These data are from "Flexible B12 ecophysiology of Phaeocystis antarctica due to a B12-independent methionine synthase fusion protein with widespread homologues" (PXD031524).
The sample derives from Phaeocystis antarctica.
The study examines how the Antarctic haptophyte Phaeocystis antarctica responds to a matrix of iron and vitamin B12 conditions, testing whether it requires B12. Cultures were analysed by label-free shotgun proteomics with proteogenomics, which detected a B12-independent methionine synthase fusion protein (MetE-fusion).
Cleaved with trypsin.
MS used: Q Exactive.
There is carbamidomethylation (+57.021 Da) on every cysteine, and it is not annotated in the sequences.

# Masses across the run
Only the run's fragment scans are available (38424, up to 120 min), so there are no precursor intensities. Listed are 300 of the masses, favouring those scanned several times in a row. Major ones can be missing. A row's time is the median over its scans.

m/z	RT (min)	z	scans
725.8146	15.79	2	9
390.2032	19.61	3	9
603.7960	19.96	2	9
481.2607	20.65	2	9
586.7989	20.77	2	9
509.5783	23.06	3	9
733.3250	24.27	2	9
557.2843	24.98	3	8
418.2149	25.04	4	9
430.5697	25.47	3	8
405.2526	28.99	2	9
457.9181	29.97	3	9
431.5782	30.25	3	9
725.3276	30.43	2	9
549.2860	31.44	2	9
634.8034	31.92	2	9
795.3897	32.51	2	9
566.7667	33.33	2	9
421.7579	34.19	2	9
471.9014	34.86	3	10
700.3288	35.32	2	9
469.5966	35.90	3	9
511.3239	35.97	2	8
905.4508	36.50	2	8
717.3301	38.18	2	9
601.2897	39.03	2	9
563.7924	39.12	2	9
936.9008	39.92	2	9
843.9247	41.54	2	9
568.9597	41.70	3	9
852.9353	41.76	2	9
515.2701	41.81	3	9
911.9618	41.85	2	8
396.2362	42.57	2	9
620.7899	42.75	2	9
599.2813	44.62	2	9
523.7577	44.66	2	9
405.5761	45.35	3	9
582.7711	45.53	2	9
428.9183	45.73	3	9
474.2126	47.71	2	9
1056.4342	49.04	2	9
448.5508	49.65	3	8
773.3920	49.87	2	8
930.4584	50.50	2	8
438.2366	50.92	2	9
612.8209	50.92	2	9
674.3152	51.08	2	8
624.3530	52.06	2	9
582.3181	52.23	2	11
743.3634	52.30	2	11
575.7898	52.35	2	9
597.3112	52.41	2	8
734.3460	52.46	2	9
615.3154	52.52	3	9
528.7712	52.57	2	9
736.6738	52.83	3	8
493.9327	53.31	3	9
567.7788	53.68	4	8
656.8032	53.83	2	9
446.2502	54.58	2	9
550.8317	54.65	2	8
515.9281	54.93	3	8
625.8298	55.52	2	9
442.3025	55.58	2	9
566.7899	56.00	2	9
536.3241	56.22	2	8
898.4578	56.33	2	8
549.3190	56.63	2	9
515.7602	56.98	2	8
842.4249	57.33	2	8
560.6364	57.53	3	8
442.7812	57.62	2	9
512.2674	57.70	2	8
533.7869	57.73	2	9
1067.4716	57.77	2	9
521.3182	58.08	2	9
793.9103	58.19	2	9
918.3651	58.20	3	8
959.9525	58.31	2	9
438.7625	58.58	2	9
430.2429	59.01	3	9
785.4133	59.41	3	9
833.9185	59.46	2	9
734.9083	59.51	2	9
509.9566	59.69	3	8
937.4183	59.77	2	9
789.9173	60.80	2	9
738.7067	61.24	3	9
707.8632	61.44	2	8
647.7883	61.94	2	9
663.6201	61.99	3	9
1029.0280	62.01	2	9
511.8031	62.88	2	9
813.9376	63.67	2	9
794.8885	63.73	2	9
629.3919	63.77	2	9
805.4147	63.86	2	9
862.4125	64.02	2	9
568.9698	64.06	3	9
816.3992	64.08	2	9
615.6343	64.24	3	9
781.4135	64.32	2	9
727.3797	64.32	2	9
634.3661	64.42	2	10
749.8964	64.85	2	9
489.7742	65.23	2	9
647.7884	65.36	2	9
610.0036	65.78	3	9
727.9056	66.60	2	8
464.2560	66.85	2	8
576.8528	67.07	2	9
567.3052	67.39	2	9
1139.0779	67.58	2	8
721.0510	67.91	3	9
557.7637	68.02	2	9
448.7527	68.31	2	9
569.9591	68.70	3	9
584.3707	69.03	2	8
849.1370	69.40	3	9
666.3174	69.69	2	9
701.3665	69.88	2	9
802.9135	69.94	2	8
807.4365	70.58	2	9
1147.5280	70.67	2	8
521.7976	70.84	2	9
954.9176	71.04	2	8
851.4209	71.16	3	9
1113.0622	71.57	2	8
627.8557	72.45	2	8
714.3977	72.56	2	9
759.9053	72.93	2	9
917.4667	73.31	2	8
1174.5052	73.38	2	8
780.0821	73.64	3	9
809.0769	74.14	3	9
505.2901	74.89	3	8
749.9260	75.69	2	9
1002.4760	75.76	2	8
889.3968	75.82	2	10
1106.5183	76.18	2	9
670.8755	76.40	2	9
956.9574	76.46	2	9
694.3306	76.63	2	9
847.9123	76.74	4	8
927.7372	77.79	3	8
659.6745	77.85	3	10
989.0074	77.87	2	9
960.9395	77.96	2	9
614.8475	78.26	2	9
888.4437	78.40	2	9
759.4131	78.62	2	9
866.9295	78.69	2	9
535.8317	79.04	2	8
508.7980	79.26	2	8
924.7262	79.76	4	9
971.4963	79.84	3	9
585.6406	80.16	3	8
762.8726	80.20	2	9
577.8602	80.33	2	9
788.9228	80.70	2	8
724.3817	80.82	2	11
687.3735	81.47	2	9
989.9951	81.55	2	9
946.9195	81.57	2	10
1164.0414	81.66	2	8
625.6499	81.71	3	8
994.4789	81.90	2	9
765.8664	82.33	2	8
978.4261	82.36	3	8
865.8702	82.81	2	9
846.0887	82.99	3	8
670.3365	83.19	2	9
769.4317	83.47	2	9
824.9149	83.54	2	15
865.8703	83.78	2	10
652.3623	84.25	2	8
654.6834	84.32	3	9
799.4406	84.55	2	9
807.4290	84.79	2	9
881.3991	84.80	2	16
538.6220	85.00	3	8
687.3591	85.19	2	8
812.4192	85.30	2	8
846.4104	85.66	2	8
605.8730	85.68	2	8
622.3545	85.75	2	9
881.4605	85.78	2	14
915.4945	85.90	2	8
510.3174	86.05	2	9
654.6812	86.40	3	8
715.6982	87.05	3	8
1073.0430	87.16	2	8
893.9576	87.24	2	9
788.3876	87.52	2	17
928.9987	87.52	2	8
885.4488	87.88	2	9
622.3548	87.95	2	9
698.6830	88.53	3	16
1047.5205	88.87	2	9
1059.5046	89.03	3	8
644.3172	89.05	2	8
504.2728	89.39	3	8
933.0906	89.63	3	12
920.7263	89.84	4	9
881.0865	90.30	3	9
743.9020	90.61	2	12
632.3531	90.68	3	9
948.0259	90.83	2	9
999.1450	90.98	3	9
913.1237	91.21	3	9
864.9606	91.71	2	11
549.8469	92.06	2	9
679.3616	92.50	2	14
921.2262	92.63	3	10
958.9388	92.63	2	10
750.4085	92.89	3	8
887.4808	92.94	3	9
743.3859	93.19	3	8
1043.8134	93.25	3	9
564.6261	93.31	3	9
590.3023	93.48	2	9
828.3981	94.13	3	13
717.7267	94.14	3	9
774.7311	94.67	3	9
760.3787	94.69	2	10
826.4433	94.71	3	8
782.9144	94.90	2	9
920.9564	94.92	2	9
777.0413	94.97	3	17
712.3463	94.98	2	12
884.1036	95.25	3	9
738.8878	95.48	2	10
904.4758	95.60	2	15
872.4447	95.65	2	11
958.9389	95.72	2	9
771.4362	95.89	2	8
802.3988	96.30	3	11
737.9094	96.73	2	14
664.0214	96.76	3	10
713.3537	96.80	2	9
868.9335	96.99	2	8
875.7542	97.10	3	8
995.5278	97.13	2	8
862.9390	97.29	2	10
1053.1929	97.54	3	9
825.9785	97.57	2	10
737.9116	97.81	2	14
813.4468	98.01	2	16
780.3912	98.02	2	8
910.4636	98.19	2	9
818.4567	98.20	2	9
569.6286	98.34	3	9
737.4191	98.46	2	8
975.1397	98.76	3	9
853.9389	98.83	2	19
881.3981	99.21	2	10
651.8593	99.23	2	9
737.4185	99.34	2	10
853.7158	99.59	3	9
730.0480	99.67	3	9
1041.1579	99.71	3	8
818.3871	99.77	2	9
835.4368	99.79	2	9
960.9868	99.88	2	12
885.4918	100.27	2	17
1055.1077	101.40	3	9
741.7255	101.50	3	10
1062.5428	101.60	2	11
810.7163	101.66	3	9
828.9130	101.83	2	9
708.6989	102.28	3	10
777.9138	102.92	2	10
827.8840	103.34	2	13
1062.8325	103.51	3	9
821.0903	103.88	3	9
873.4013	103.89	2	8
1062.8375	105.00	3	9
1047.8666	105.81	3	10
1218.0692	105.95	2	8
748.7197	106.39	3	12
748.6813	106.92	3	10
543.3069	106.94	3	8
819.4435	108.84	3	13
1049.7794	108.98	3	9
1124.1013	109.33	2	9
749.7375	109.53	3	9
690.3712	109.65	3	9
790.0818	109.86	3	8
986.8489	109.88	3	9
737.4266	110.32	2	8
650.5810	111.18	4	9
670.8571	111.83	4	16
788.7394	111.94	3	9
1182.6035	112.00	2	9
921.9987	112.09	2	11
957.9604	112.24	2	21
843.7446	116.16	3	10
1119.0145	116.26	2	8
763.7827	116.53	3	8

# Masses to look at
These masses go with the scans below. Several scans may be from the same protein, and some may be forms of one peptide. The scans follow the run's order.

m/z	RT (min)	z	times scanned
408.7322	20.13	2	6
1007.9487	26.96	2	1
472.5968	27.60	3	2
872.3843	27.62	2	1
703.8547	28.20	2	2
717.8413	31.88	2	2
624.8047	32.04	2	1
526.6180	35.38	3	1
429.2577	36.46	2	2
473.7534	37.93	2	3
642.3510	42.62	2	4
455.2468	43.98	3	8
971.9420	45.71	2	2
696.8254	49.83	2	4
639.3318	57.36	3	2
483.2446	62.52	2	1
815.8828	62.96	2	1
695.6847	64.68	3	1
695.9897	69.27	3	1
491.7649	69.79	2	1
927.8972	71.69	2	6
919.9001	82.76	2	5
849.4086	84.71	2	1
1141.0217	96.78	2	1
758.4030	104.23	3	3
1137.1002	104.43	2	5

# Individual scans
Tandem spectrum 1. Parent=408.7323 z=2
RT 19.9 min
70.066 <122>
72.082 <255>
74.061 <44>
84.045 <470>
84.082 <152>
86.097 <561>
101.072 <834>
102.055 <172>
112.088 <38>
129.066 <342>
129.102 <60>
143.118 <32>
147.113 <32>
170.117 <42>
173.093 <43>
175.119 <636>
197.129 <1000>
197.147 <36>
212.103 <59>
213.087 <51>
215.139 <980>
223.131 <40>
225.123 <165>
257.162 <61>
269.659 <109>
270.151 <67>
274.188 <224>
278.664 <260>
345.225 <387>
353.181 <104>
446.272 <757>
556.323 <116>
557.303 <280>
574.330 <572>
Proposed sequence: no reliable match

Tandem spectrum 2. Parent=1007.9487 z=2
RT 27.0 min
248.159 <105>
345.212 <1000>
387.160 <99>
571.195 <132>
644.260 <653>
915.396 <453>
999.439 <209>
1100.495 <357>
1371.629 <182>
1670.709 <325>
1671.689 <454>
Proposed sequence: DRDAADAAAAATPAGDDDPTK
Certainty: probable
Ion assignments: 248.159 (y2), 345.212 (y3), 387.160 (b3), 571.195 (int PAGDDD), 644.260 (b6), 915.396 (y9), 999.439 (b11), 1100.495 (b12), 1371.629 (y15)

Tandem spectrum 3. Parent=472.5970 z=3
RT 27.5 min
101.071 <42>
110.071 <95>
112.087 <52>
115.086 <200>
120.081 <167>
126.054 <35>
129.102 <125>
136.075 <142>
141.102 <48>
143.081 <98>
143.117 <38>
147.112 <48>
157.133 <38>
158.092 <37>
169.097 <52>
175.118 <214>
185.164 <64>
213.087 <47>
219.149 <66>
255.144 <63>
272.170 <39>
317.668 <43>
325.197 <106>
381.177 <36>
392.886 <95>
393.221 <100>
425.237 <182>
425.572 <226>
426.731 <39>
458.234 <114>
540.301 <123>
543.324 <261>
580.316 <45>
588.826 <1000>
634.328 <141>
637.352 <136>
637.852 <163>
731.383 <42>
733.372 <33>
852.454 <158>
Proposed sequence: AAPPARPPDAPLSR
Certainty: probable
Ion assignments: 112.087 (imm R-17), 115.086 (a2), 141.102 (int AP-28), 143.081 (b2), 158.092 (y1-17), 169.097 (int AP), 175.118 (y1), 213.087 (int PD), 325.197 (int PAR), 381.177 (int PPDA), 392.886 (y11^3), 393.221 (y11^3+i), 425.237 (y12^3), 425.572 (y12^3+i), 426.731 (y8^2), 540.301 (y10^2), 543.324 (y5), 580.316 (y11-17^2), 588.826 (y11^2), 634.328 (int PARPPD), 637.352 (y12^2), 637.852 (y12^2+i), 852.454 (y8)

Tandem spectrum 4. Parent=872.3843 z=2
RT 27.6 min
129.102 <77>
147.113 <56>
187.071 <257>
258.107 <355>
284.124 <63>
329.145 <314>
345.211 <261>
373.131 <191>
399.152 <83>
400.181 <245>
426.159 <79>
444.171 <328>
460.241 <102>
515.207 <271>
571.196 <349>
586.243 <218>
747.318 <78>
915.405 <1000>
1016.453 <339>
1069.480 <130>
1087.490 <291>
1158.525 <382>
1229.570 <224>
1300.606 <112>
Compared with scan 2, this peptide measures about 271.13 Da lighter. Shared peaks include scan 2's y3 and y9. Moved by the same mass: scan 2's b6 to 373.131 (b4 here).
Proposed sequence: DAADAAAAATPAGDDDPTK
Certainty: confident
Ion assignments: 129.102 (y1-18), 147.113 (y1), 187.071 (b2), 258.107 (b3), 329.145 (int AADA), 345.211 (y3), 373.131 (b4), 426.159 (b5-18), 444.171 (b5), 460.241 (y4), 515.207 (b6), 571.196 (int PAGDDD), 586.243 (b7), 747.318 (y7), 915.405 (y9), 1016.453 (y10), 1069.480 (y11-18), 1087.490 (y11), 1158.525 (y12), 1229.570 (y13), 1300.606 (y14)

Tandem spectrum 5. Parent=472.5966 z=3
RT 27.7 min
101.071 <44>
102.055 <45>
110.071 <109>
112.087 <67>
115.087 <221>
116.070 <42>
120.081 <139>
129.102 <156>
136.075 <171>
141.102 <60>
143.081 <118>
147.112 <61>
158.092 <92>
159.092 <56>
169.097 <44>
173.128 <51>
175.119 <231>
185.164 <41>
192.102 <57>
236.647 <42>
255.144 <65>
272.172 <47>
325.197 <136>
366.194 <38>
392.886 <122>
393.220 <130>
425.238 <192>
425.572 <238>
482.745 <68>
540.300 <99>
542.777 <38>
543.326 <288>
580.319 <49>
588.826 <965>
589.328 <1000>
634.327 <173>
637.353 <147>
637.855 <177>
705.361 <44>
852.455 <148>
Same precursor as scan 3 and at about the same time. Shared peaks include that scan's y1, y5, y8, y10^2, y11^2, y11^3, y12^2 and y12^3.
Proposed sequence: AAPPARPPDAPLSR
Certainty: confident
Ion assignments: 112.087 (imm R-17), 115.087 (a2), 143.081 (b2), 158.092 (y1-17), 175.119 (y1), 236.647 (y4^2), 325.197 (int PAR), 392.886 (y11^3), 393.220 (y11^3+i), 425.238 (y12^3), 425.572 (y12^3+i), 540.300 (y10^2), 543.326 (y5), 580.319 (y11-17^2), 588.826 (y11^2), 589.328 (y11^2+i), 634.327 (int PARPPD), 637.353 (y12^2), 637.855 (y12^2+i), 852.455 (y8)

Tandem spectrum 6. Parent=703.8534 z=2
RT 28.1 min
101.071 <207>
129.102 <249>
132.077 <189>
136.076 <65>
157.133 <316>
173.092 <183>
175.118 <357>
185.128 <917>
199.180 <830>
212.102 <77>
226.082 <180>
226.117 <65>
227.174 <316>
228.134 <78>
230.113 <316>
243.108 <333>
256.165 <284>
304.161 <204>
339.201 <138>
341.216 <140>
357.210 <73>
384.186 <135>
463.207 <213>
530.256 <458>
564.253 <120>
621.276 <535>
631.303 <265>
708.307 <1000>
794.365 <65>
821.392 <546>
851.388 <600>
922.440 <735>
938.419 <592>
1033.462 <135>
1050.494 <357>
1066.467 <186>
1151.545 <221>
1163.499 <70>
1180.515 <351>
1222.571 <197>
Proposed sequence: IINQSGYTPEER
Certainty: probable
Ion assignments: 101.071 (imm Q), 136.076 (imm Y), 175.118 (y1), 199.180 (a2), 227.174 (b2), 304.161 (y2), 341.216 (b3), 530.256 (y4), 631.303 (y5), 794.365 (y6), 851.388 (y7), 938.419 (y8), 1066.467 (y9), 1163.499 (y10-17), 1180.515 (y10)

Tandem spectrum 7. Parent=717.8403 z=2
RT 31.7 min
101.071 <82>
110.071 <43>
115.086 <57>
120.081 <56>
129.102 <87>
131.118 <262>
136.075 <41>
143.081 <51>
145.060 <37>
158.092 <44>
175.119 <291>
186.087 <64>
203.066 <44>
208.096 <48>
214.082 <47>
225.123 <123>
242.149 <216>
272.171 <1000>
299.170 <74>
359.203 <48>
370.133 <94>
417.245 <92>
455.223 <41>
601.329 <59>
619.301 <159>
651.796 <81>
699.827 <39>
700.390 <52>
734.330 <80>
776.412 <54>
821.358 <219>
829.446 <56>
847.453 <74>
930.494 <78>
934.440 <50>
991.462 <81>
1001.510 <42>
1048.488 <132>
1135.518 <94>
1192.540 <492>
Proposed sequence: GSSSDATEVTIDPR
Certainty: confident
Ion assignments: 145.060 (b2), 158.092 (y1-17), 175.119 (y1), 214.082 (b3-18), 272.171 (y2), 601.329 (y5), 700.390 (y6), 829.446 (y7), 930.494 (y8), 1001.510 (y9), 1048.488 (b11)

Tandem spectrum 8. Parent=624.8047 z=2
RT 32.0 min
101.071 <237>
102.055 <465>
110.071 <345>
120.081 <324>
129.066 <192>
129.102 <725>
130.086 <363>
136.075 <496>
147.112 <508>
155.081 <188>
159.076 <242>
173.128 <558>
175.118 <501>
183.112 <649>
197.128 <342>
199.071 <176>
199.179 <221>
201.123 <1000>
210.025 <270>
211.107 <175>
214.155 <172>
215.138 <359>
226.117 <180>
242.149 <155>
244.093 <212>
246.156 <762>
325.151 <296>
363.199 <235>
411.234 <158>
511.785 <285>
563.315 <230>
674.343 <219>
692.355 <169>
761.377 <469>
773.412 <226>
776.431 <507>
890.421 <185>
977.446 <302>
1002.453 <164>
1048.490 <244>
Proposed sequence: LSASESELADAR
Certainty: confident
Ion assignments: 102.055 (imm E), 173.128 (a2), 175.118 (y1), 183.112 (b2-18), 201.123 (b2), 246.156 (y2), 674.343 (y6), 761.377 (y7), 890.421 (y8), 977.446 (y9), 1048.490 (y10)

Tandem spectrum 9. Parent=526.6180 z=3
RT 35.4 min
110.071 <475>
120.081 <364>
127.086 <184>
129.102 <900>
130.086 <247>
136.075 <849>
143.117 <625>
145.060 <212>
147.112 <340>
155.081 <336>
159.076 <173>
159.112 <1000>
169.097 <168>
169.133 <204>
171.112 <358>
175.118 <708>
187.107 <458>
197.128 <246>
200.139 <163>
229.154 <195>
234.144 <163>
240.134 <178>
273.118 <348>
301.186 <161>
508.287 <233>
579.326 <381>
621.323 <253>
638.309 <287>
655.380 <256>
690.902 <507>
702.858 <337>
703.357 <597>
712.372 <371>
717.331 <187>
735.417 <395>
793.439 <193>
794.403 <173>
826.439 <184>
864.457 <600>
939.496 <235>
Proposed sequence: SGQIGPVNISAAHAQK
Certainty: probable
Ion assignments: 110.071 (imm H), 129.102 (y1-18), 130.086 (y1-17), 145.060 (b2), 147.112 (y1), 273.118 (b3), 712.372 (y7), 939.496 (y9)

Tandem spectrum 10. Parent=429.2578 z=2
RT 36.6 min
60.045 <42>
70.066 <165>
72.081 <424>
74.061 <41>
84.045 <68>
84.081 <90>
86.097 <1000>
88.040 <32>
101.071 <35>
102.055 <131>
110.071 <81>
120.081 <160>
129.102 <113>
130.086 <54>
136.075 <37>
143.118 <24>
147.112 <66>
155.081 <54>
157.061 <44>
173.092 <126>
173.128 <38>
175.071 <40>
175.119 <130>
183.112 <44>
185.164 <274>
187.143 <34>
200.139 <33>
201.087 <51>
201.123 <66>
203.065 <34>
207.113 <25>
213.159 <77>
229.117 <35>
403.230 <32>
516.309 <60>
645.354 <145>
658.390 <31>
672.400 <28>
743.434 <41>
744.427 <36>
Proposed sequence: LVELVER
Certainty: likely
Ion assignments: 72.081 (imm V), 84.045 (imm E-18), 86.097 (imm L/I), 102.055 (imm E), 175.119 (y1), 185.164 (a2), 201.123 (int VE-28), 213.159 (b2), 229.117 (int VE), 403.230 (y3), 516.309 (y4), 645.354 (y5), 744.427 (y6)

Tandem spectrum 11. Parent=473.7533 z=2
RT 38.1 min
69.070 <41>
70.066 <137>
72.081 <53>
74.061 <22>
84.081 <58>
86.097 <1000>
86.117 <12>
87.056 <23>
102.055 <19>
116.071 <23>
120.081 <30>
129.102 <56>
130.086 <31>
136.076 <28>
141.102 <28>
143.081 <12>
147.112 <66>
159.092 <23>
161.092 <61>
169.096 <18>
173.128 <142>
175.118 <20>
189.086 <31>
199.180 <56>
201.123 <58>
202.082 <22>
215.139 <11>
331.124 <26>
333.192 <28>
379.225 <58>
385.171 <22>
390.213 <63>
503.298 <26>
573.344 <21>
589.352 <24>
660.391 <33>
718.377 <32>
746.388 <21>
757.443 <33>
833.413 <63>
Proposed sequence: unidentified

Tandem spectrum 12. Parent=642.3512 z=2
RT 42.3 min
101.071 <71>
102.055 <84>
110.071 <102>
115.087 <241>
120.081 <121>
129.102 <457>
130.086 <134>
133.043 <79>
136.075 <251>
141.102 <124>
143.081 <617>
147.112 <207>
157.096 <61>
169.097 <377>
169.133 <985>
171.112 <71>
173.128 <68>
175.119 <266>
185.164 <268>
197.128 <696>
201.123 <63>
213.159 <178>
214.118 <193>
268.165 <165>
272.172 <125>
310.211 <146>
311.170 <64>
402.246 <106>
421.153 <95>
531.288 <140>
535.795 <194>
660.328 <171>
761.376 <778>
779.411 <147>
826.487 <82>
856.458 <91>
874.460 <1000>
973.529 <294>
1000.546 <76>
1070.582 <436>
Proposed sequence: AAAPVLTEENLR
Certainty: confident
Ion assignments: 102.055 (imm E), 115.087 (a2), 141.102 (int AP-28), 143.081 (b2), 169.097 (int AP), 169.133 (int PV-28), 175.119 (y1), 185.164 (int VL-28), 197.128 (int PV), 213.159 (int VL), 214.118 (b3), 268.165 (int APV), 310.211 (int PVL), 311.170 (b4), 402.246 (y3), 531.288 (y4), 535.795 (y9^2), 660.328 (y5), 761.376 (y6), 856.458 (y7-18), 874.460 (y7), 973.529 (y8), 1070.582 (y9)

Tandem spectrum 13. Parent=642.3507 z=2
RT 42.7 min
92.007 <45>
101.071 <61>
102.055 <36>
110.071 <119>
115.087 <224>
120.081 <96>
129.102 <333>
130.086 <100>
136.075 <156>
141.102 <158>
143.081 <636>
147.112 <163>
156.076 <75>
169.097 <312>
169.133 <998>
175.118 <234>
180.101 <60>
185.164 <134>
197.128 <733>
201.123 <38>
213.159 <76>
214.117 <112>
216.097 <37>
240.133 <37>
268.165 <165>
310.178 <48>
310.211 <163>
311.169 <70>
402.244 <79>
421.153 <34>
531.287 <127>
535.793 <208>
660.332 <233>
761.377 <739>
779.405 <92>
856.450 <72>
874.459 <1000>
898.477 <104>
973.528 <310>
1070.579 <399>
Same precursor as scan 12 and at about the same time. Recurring here: scan 12's y3, y4, y5, y6, y7, y8, y9 and y9^2.
Proposed sequence: AAAPVLTEENLR
Certainty: confident
Ion assignments: 102.055 (imm E), 115.087 (a2), 141.102 (int AP-28), 143.081 (b2), 169.097 (int AP), 169.133 (int PV-28), 175.118 (y1), 185.164 (int VL-28), 197.128 (int PV), 213.159 (int VL), 214.117 (b3), 240.133 (int AAP), 268.165 (int APV), 310.211 (int PVL), 311.169 (b4), 402.244 (y3), 531.287 (y4), 535.793 (y9^2), 660.332 (y5), 761.377 (y6), 856.450 (y7-18), 874.459 (y7), 973.528 (y8), 1070.579 (y9)

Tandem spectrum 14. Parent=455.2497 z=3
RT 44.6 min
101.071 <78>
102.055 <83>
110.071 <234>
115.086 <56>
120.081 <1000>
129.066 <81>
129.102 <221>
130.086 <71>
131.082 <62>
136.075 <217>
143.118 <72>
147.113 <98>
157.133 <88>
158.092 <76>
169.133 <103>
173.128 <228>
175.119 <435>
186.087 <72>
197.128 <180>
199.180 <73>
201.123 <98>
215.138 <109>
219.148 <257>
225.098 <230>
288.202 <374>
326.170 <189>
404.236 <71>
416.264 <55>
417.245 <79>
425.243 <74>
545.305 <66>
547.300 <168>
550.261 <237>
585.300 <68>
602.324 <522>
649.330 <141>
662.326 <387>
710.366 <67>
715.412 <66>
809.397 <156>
Proposed sequence: SHPVEVIGQELR
Certainty: confident
Ion assignments: 101.071 (imm Q), 102.055 (imm E), 110.071 (imm H), 158.092 (y1-17), 175.119 (y1), 225.098 (b2), 288.202 (y2), 326.170 (int PVE), 417.245 (y3), 545.305 (y4), 550.261 (b5), 585.300 (y5-17), 602.324 (y5), 649.330 (b6), 715.412 (y6)

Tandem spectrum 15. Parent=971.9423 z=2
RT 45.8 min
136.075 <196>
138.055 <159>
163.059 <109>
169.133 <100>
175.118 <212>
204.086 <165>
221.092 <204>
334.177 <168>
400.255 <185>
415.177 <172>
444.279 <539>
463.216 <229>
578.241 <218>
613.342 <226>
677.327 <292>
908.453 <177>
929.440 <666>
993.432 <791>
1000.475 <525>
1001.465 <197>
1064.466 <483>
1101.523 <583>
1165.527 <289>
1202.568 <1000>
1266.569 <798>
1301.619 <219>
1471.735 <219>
Proposed sequence: YGIEDVTTAGSGDM(ox)QQVR
Certainty: confident
Ion assignments: 136.075 (imm Y), 175.118 (y1), 221.092 (b2), 334.177 (b3), 463.216 (b4), 578.241 (b5), 613.342 (y5-64), 677.327 (b6), 929.440 (y9-64), 993.432 (y9), 1000.475 (y10-64), 1064.466 (y10), 1101.523 (y11-64), 1165.527 (y11), 1202.568 (y12-64), 1266.569 (b13)

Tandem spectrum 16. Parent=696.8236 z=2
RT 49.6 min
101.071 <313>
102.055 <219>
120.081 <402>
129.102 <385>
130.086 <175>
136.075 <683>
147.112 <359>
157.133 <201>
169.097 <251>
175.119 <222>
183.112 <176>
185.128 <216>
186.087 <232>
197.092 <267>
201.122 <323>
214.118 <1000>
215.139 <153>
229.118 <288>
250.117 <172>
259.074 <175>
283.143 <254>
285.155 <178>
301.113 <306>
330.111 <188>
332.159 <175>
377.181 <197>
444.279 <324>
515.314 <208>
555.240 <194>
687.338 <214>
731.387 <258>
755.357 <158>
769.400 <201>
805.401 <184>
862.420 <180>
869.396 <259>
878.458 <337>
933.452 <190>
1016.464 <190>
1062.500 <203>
Proposed sequence: VNYFNSLSM(ox)SSK
Certainty: confident
Ion assignments: 120.081 (imm F), 129.102 (y1-18), 130.086 (y1-17), 136.075 (imm Y), 147.112 (y1), 197.092 (b2-17), 214.118 (b2), 377.181 (b3), 555.240 (y5), 755.357 (y7), 805.401 (y8-64), 869.396 (y8), 1016.464 (y9)

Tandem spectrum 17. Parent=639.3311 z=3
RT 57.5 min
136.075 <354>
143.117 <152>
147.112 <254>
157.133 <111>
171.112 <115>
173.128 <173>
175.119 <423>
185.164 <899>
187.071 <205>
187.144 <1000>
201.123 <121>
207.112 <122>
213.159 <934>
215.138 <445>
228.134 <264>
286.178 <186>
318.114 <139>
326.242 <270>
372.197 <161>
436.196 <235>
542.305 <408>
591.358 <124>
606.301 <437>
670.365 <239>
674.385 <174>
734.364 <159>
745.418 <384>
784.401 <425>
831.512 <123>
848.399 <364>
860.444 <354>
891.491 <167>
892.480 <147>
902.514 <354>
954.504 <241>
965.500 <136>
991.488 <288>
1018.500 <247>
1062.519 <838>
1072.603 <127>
Proposed sequence: IVIVGCGAQGLNQGLNM(ox)R
Certainty: probable
Ion assignments: 175.119 (y1), 185.164 (a2), 213.159 (b2), 326.242 (b3), 372.197 (y3-64), 436.196 (y3), 542.305 (y5-64), 606.301 (y5), 670.365 (y6-64), 734.364 (y6), 784.401 (y7-64), 848.399 (y7), 954.504 (y9-64), 1018.500 (y9)

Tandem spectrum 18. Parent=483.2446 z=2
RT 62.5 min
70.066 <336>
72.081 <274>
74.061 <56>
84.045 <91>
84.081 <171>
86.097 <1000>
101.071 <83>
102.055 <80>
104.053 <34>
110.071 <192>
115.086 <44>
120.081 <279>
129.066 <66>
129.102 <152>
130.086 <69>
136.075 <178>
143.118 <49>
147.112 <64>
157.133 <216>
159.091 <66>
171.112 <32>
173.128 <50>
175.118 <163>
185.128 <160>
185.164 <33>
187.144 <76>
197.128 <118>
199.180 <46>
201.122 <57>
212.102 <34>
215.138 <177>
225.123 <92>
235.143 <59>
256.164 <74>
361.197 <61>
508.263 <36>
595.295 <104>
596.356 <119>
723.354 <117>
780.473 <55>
Proposed sequence: ELGASFWR
Certainty: confident
Ion assignments: 84.045 (imm E-18), 86.097 (imm L/I), 101.071 (int GA-28), 102.055 (a1), 120.081 (imm F), 129.066 (int GA), 143.118 (int LG-28), 159.091 (imm W), 171.112 (int LG), 175.118 (y1), 215.138 (a2), 225.123 (b2-18), 361.197 (y2), 508.263 (y3), 595.295 (y4), 723.354 (y6)

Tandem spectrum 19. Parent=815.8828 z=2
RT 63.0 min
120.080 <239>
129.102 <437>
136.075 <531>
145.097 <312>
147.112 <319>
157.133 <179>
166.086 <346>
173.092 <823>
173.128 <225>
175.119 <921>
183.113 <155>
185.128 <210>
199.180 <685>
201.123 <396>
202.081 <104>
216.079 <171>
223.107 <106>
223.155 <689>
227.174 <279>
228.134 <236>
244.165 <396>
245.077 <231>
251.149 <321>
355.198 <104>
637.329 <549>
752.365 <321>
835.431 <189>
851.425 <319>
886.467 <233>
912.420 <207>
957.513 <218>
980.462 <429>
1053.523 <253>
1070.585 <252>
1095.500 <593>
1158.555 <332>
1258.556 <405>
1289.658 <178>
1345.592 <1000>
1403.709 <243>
Proposed sequence: TAISYDEVDYAIDR
Certainty: confident
Ion assignments: 136.075 (imm Y), 145.097 (a2), 157.133 (int AI-28), 173.092 (b2), 173.128 (int IS-28), 175.119 (y1), 183.113 (int IS-18), 185.128 (int AI), 201.123 (int IS), 245.077 (int DE), 355.198 (b4-18), 637.329 (y5), 851.425 (y7), 980.462 (y8), 1095.500 (y9), 1258.556 (y10), 1345.592 (y11)

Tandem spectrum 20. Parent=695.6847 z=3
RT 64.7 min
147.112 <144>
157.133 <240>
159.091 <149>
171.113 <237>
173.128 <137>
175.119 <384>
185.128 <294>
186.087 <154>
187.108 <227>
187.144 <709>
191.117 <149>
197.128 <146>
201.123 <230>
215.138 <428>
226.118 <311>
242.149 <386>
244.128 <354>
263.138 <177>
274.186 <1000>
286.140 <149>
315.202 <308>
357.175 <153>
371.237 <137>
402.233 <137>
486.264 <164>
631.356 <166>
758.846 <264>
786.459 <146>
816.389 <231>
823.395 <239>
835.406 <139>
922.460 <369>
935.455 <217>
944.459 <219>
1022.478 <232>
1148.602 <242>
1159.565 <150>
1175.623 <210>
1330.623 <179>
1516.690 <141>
Proposed sequence: VSGVIIWGNHSGTQYPDVR
Certainty: confident
Ion assignments: 159.091 (imm W), 175.119 (y1), 187.108 (b2), 226.118 (b3-18), 244.128 (b3), 274.186 (y2), 486.264 (y4), 758.846 (y13^2), 935.455 (y8), 1022.478 (y9), 1330.623 (y12), 1516.690 (y13)

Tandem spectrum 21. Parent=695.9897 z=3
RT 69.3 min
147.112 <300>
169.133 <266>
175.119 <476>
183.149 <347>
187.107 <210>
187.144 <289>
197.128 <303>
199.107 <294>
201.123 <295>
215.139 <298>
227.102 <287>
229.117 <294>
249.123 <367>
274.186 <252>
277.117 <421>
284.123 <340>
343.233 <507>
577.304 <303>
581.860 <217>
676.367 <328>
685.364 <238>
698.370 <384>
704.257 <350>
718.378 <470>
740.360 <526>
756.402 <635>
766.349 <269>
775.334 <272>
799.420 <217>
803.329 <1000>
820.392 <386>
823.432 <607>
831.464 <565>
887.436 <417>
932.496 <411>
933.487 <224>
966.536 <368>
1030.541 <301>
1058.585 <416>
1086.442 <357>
Proposed sequence: SDGSHYGVPEGLFYSM(ox)PVK
Certainty: probable
Ion assignments: 147.112 (y1), 284.123 (int PEG), 343.233 (y3), 577.304 (y5), 676.367 (y6-64), 704.257 (b7), 740.360 (y6), 775.334 (a8), 803.329 (b8), 823.432 (y7-64), 887.436 (y7), 1086.442 (b11)

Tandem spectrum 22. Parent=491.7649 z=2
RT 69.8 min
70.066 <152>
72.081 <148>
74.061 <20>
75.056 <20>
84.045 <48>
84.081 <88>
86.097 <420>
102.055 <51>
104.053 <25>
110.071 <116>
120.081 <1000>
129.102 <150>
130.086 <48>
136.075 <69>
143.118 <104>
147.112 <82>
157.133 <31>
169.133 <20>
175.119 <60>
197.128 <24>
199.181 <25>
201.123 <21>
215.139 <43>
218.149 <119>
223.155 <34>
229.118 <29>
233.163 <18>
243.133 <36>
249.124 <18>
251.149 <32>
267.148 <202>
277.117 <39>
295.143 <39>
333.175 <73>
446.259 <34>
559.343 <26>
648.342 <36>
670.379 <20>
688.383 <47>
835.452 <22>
Proposed sequence: FFELIDAK
Certainty: confident
Ion assignments: 84.045 (imm E-18), 84.081 (imm K-17), 86.097 (imm L/I), 102.055 (imm E), 120.081 (imm F), 129.102 (y1-18), 130.086 (y1-17), 147.112 (y1), 201.123 (y2-17), 215.139 (int EL-28), 218.149 (y2), 229.118 (int ID), 243.133 (int EL), 249.124 (int FE-28), 267.148 (a2), 277.117 (int FE), 295.143 (b2), 333.175 (y3), 446.259 (y4), 559.343 (y5), 670.379 (y6-18), 688.383 (y6), 835.452 (y7)

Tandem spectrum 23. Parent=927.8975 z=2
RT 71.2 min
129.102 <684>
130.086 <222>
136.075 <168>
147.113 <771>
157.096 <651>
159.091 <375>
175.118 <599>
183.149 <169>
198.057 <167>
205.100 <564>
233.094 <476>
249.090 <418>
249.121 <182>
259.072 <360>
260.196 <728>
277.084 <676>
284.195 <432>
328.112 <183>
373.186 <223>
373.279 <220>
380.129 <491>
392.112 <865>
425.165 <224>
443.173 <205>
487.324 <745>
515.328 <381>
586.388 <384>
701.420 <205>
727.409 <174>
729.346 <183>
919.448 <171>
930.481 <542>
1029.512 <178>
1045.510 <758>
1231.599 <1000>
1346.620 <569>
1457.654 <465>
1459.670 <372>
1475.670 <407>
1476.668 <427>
Proposed sequence: TMM(ox)EDWDNDDVNLLK
Certainty: likely
Not ruled out: TM(ox)MEDWDNDDVNLLK - unlikely
The peaks do not settle the modification site.
Ion assignments under the best match: 129.102 (y1-18), 130.086 (y1-17), 147.113 (y1), 159.091 (imm W), 205.100 (a2), 233.094 (b2), 249.090 (int M(ox)E-28), 259.072 (int M(ox)E-18), 260.196 (y2), 277.084 (int M(ox)E), 373.279 (y3), 380.129 (b3), 392.112 (int M(ox)ED), 487.324 (y4), 586.388 (y5), 701.420 (y6), 930.481 (y8), 1045.510 (y9), 1231.599 (y10), 1346.620 (y11), 1457.654 (y12-18), 1475.670 (y12), 1476.668 (y12+i)

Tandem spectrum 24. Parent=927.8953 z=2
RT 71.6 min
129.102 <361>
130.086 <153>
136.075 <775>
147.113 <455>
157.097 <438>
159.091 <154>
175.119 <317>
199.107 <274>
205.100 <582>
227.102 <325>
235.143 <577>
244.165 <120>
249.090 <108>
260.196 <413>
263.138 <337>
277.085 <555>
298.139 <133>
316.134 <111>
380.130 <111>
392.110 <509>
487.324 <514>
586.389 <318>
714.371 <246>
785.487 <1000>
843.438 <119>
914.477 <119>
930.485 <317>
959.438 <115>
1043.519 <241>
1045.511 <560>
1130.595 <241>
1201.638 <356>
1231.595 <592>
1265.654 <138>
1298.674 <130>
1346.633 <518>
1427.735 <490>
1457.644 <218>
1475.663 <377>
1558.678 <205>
Proposed sequence: TMM(ox)EDWDNDDVNLLK
Certainty: possible
Not ruled out: TM(ox)MEDWDNDDVNLLK - possible
The peaks do not settle the modification site.
Ion assignments under the best match: 129.102 (y1-18), 130.086 (y1-17), 147.113 (y1), 159.091 (imm W), 205.100 (a2), 260.196 (y2), 316.134 (b3-64), 380.130 (b3), 392.110 (int M(ox)ED), 487.324 (y4), 586.389 (y5), 930.485 (y8), 1045.511 (y9), 1231.595 (y10), 1346.633 (y11), 1457.644 (y12-18), 1475.663 (y12)

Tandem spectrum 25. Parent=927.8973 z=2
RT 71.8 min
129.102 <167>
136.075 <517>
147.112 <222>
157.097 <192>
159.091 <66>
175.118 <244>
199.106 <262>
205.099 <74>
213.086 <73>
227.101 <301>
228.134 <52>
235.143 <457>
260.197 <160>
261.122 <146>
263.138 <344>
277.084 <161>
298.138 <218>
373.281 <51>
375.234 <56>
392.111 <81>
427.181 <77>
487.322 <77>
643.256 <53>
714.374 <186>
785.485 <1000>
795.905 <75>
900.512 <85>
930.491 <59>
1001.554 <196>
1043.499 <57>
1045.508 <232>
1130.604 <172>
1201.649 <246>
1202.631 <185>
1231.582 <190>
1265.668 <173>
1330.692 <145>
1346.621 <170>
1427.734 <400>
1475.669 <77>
Proposed sequence: TMM(ox)EDWDNDDVNLLK
Certainty: likely
Not ruled out: TM(ox)MEDWDNDDVNLLK - unlikely
The peaks do not settle the modification site.
Ion assignments under the best match: 129.102 (y1-18), 147.112 (y1), 159.091 (imm W), 205.099 (a2), 260.197 (y2), 373.281 (y3), 487.322 (y4), 930.491 (y8), 1045.508 (y9), 1231.582 (y10), 1346.621 (y11), 1475.669 (y12)

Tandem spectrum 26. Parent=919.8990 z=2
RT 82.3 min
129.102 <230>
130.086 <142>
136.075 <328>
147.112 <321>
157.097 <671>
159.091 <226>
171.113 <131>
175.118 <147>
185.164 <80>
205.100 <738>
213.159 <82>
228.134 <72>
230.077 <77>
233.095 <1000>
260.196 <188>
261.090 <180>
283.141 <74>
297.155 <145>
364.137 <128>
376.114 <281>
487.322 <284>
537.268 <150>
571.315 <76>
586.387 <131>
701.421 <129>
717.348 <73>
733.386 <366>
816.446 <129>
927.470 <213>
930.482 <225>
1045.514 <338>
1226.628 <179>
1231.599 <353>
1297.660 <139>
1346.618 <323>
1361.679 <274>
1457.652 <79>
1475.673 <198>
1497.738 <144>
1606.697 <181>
Proposed sequence: TMMEDWDNDDVNLLK
Certainty: confident
Ion assignments: 129.102 (y1-18), 130.086 (y1-17), 147.112 (y1), 159.091 (imm W), 205.100 (a2), 228.134 (int NL), 233.095 (b2), 260.196 (y2), 261.090 (int ME), 364.137 (b3), 376.114 (int MED), 487.322 (y4), 586.387 (y5), 701.421 (y6), 816.446 (y7), 930.482 (y8), 1045.514 (y9), 1231.599 (y10), 1346.618 (y11), 1457.652 (y12-18), 1475.673 (y12), 1606.697 (y13)
Probable second peptide in the scan: GDGIAEAWLGHPVFQDK, 2+, precursor 920.45. Ions: 230.077 (b3), 537.268 (y4), 733.386 (y6), 927.470 (y8), 1226.628 (y10), 1297.660 (y11), 1497.738 (y13)

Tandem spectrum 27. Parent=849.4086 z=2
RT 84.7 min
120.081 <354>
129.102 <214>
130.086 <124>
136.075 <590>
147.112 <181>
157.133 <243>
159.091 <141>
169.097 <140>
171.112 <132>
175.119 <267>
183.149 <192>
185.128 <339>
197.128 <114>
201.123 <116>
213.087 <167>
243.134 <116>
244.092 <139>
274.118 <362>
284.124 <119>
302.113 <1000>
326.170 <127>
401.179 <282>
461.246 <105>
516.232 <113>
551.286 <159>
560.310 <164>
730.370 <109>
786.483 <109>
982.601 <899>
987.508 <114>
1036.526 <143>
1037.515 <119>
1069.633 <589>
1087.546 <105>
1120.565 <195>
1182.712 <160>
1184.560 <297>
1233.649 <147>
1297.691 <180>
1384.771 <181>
Proposed sequence: DWVLGTGDGFVSM(ox)AVK
Certainty: probable
Ion assignments: 120.081 (imm F), 129.102 (y1-18), 130.086 (y1-17), 147.112 (y1), 159.091 (imm W), 274.118 (a2), 302.113 (b2), 401.179 (b3), 551.286 (y5), 1120.565 (y12-64), 1184.560 (y12), 1233.649 (y13-64)

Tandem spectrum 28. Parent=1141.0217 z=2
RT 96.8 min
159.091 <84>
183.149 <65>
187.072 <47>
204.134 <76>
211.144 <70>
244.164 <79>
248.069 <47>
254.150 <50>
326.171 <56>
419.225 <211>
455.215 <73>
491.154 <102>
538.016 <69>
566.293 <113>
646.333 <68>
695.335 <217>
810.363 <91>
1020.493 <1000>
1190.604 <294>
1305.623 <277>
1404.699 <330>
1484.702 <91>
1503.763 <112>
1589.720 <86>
Proposed sequence: CSGGEWTVVDGLPIDEFSQGK
Certainty: confident
Ion assignments: 159.091 (imm W), 183.149 (int LP-28), 187.072 (int GE), 204.134 (y2), 211.144 (int LP), 248.069 (b2), 326.171 (int PID), 419.225 (y4), 455.215 (int PIDE), 491.154 (b5), 566.293 (y5), 695.335 (y6), 810.363 (y7), 1020.493 (y9), 1190.604 (y11), 1305.623 (y12), 1404.699 (y13), 1503.763 (y14)

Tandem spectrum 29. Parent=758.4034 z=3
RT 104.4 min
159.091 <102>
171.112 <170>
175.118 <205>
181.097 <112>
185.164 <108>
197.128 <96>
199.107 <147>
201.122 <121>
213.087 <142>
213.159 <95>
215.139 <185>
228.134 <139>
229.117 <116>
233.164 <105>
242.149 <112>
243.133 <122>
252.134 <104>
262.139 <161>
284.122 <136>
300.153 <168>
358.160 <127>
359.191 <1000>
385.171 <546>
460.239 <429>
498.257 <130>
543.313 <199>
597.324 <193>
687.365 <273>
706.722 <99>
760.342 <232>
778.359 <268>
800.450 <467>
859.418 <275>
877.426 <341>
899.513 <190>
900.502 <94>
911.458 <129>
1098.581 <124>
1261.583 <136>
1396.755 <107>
Proposed sequence: VGTYDELVPTADLVLNLTPDK
Certainty: probable
Ion assignments: 171.112 (int PT-28), 181.097 (int PT-18), 185.164 (int LV-28), 197.128 (int VP), 199.107 (int PT), 201.122 (int DL-28), 213.087 (int PD), 213.159 (int LV), 215.139 (int LT), 228.134 (int LN), 229.117 (int DL), 243.133 (int EL), 262.139 (y2), 300.153 (int ADL), 358.160 (int DEL), 359.191 (y3), 385.171 (int PTAD), 460.239 (y4), 498.257 (int PTADL), 597.324 (int PTADLV), 687.365 (y6), 760.342 (b7-18), 778.359 (b7), 800.450 (y7), 859.418 (b8-18), 877.426 (b8), 899.513 (y8), 1261.583 (b12), 1396.755 (y13)

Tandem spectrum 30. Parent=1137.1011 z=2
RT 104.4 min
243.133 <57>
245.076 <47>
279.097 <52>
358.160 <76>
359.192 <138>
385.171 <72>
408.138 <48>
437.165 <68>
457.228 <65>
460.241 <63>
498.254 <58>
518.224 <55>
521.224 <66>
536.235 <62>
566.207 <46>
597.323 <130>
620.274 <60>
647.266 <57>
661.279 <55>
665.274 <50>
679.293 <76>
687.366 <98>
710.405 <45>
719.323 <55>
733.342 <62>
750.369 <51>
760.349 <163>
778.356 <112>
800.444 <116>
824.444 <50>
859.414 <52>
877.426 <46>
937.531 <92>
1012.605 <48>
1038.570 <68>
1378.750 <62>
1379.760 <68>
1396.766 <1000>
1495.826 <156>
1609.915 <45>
Same neutral mass as scan 29, at another charge and at about the same time. Shared peaks include that scan's b7, b8, y3, y4, y6, y7 and y13.
Proposed sequence: VGTYDELVPTADLVLNLTPDK
Certainty: probable
Ion assignments: 243.133 (int EL), 245.076 (int DE), 279.097 (int YD), 358.160 (int DEL), 359.192 (y3), 385.171 (int PTAD), 408.138 (int YDE), 437.165 (int GTYD), 457.228 (int DELV), 460.241 (y4), 498.254 (int PTADL), 518.224 (b5-18), 521.224 (int YDEL), 536.235 (b5), 597.323 (int PTADLV), 647.266 (b6-18), 665.274 (b6), 687.366 (y6), 750.369 (a7), 760.349 (b7-18), 778.356 (b7), 800.444 (y7), 859.414 (b8-18), 877.426 (b8), 1012.605 (y9), 1378.750 (y13-18), 1379.760 (y13-17), 1396.766 (y13), 1495.826 (y14)

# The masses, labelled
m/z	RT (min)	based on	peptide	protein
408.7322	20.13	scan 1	no label	-
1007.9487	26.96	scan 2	DRDAADAAAAATPAGDDDPTK	Uncharacterized protein (A0A7S0EKA1)
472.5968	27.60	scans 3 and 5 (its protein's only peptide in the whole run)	AAPPARPPDAPLSR	Uncharacterized protein (A0A7S0NDN5) (rests on one peptide)
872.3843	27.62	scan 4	DAADAAAAATPAGDDDPTK	Uncharacterized protein (A0A7S0EKA1)
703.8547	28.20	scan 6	IINQSGYTPEER	Uncharacterized protein (A0A7S0E1U9)
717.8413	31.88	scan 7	GSSSDATEVTIDPR	26S proteasome non-ATPase regulatory subunit 1/RPN2 N-terminal domain-containing protein (A0A7S0I553)
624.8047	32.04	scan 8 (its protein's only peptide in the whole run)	LSASESELADAR	Uncharacterized protein (A0A7S0HKG7) (rests on one peptide)
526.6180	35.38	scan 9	SGQIGPVNISAAHAQK	Cysteinyl-tRNA ligase anticodon binding domain-containing protein (A0A7S0HRE2)
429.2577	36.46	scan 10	LVELVER (uncertain)	26S proteasome non-ATPase regulatory subunit 1/RPN2 N-terminal domain-containing protein (A0A7S0I553), if the peptide is right
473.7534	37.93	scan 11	no label	-
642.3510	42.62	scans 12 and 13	AAAPVLTEENLR	1-deoxy-D-xylulose 5-phosphate reductoisomerase, apicoplastic (A0A7S0I114)
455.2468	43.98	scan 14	SHPVEVIGQELR	Acetohydroxy-acid reductoisomerase (A0A7S0ERF5)
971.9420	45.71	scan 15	YGIEDVTTAGSGDM(ox)QQVR	AAA+ ATPase domain-containing protein (A0A7S0HLB4)
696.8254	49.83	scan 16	VNYFNSLSM(ox)SSK	Acetohydroxy-acid reductoisomerase (A0A7S0ERF5)
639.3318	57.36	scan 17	IVIVGCGAQGLNQGLNM(ox)R	Acetohydroxy-acid reductoisomerase (A0A7S0ERF5)
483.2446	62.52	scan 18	ELGASFWR	2-oxoisovalerate dehydrogenase subunit alpha (A0A7S0I0S7)
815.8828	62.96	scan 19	TAISYDEVDYAIDR	AAA+ ATPase domain-containing protein (A0A7S0HLB4)
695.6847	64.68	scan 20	VSGVIIWGNHSGTQYPDVR	Malate dehydrogenase (A0A7S0EDJ7)
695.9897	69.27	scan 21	SDGSHYGVPEGLFYSM(ox)PVK	Malate dehydrogenase (A0A7S0EDJ7)
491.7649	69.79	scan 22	FFELIDAK	Peptidyl-prolyl cis-trans isomerase (A0A7S0EV15)
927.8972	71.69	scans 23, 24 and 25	TMM(ox)EDWDNDDVNLLK (site uncertain)	Acetohydroxy-acid reductoisomerase (A0A7S0ERF5)
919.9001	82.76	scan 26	TMMEDWDNDDVNLLK	Acetohydroxy-acid reductoisomerase (A0A7S0ERF5)
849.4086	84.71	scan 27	DWVLGTGDGFVSM(ox)AVK	Malate dehydrogenase (A0A7S0EDJ7)
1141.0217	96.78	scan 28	CSGGEWTVVDGLPIDEFSQGK	Malate dehydrogenase (A0A7S0EDJ7)
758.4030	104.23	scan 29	VGTYDELVPTADLVLNLTPDK	Acetohydroxy-acid reductoisomerase (A0A7S0ERF5)
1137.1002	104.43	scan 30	VGTYDELVPTADLVLNLTPDK	Acetohydroxy-acid reductoisomerase (A0A7S0ERF5)

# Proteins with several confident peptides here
- Scans 2 and 4: 2 peptides of Uncharacterized protein (PANT1444_LOCUS9811, A0A7S0EKA1). These scans cover residues 60-80 of its 126 residues.
- Scans 14, 16, 17, 23, 24, 25, 26, 29 and 30: 5 peptides of Acetohydroxy-acid reductoisomerase (PANT1444_LOCUS11805, A0A7S0ERF5). These scans cover residues 4-15, 42-59, 91-111, 317-331 and 471-482 of its 496 residues.
- Scans 15 and 19: 2 peptides of AAA+ ATPase domain-containing protein (PANT1444_LOCUS8051, A0A7S0HLB4). These scans cover residues 89-102 and 195-212 of its 338 residues.
- Scans 20, 21, 27 and 28: 4 peptides of Malate dehydrogenase (PANT1444_LOCUS6651, A0A7S0EDJ7). These scans cover residues 186-204 and 260-315 of its 334 residues.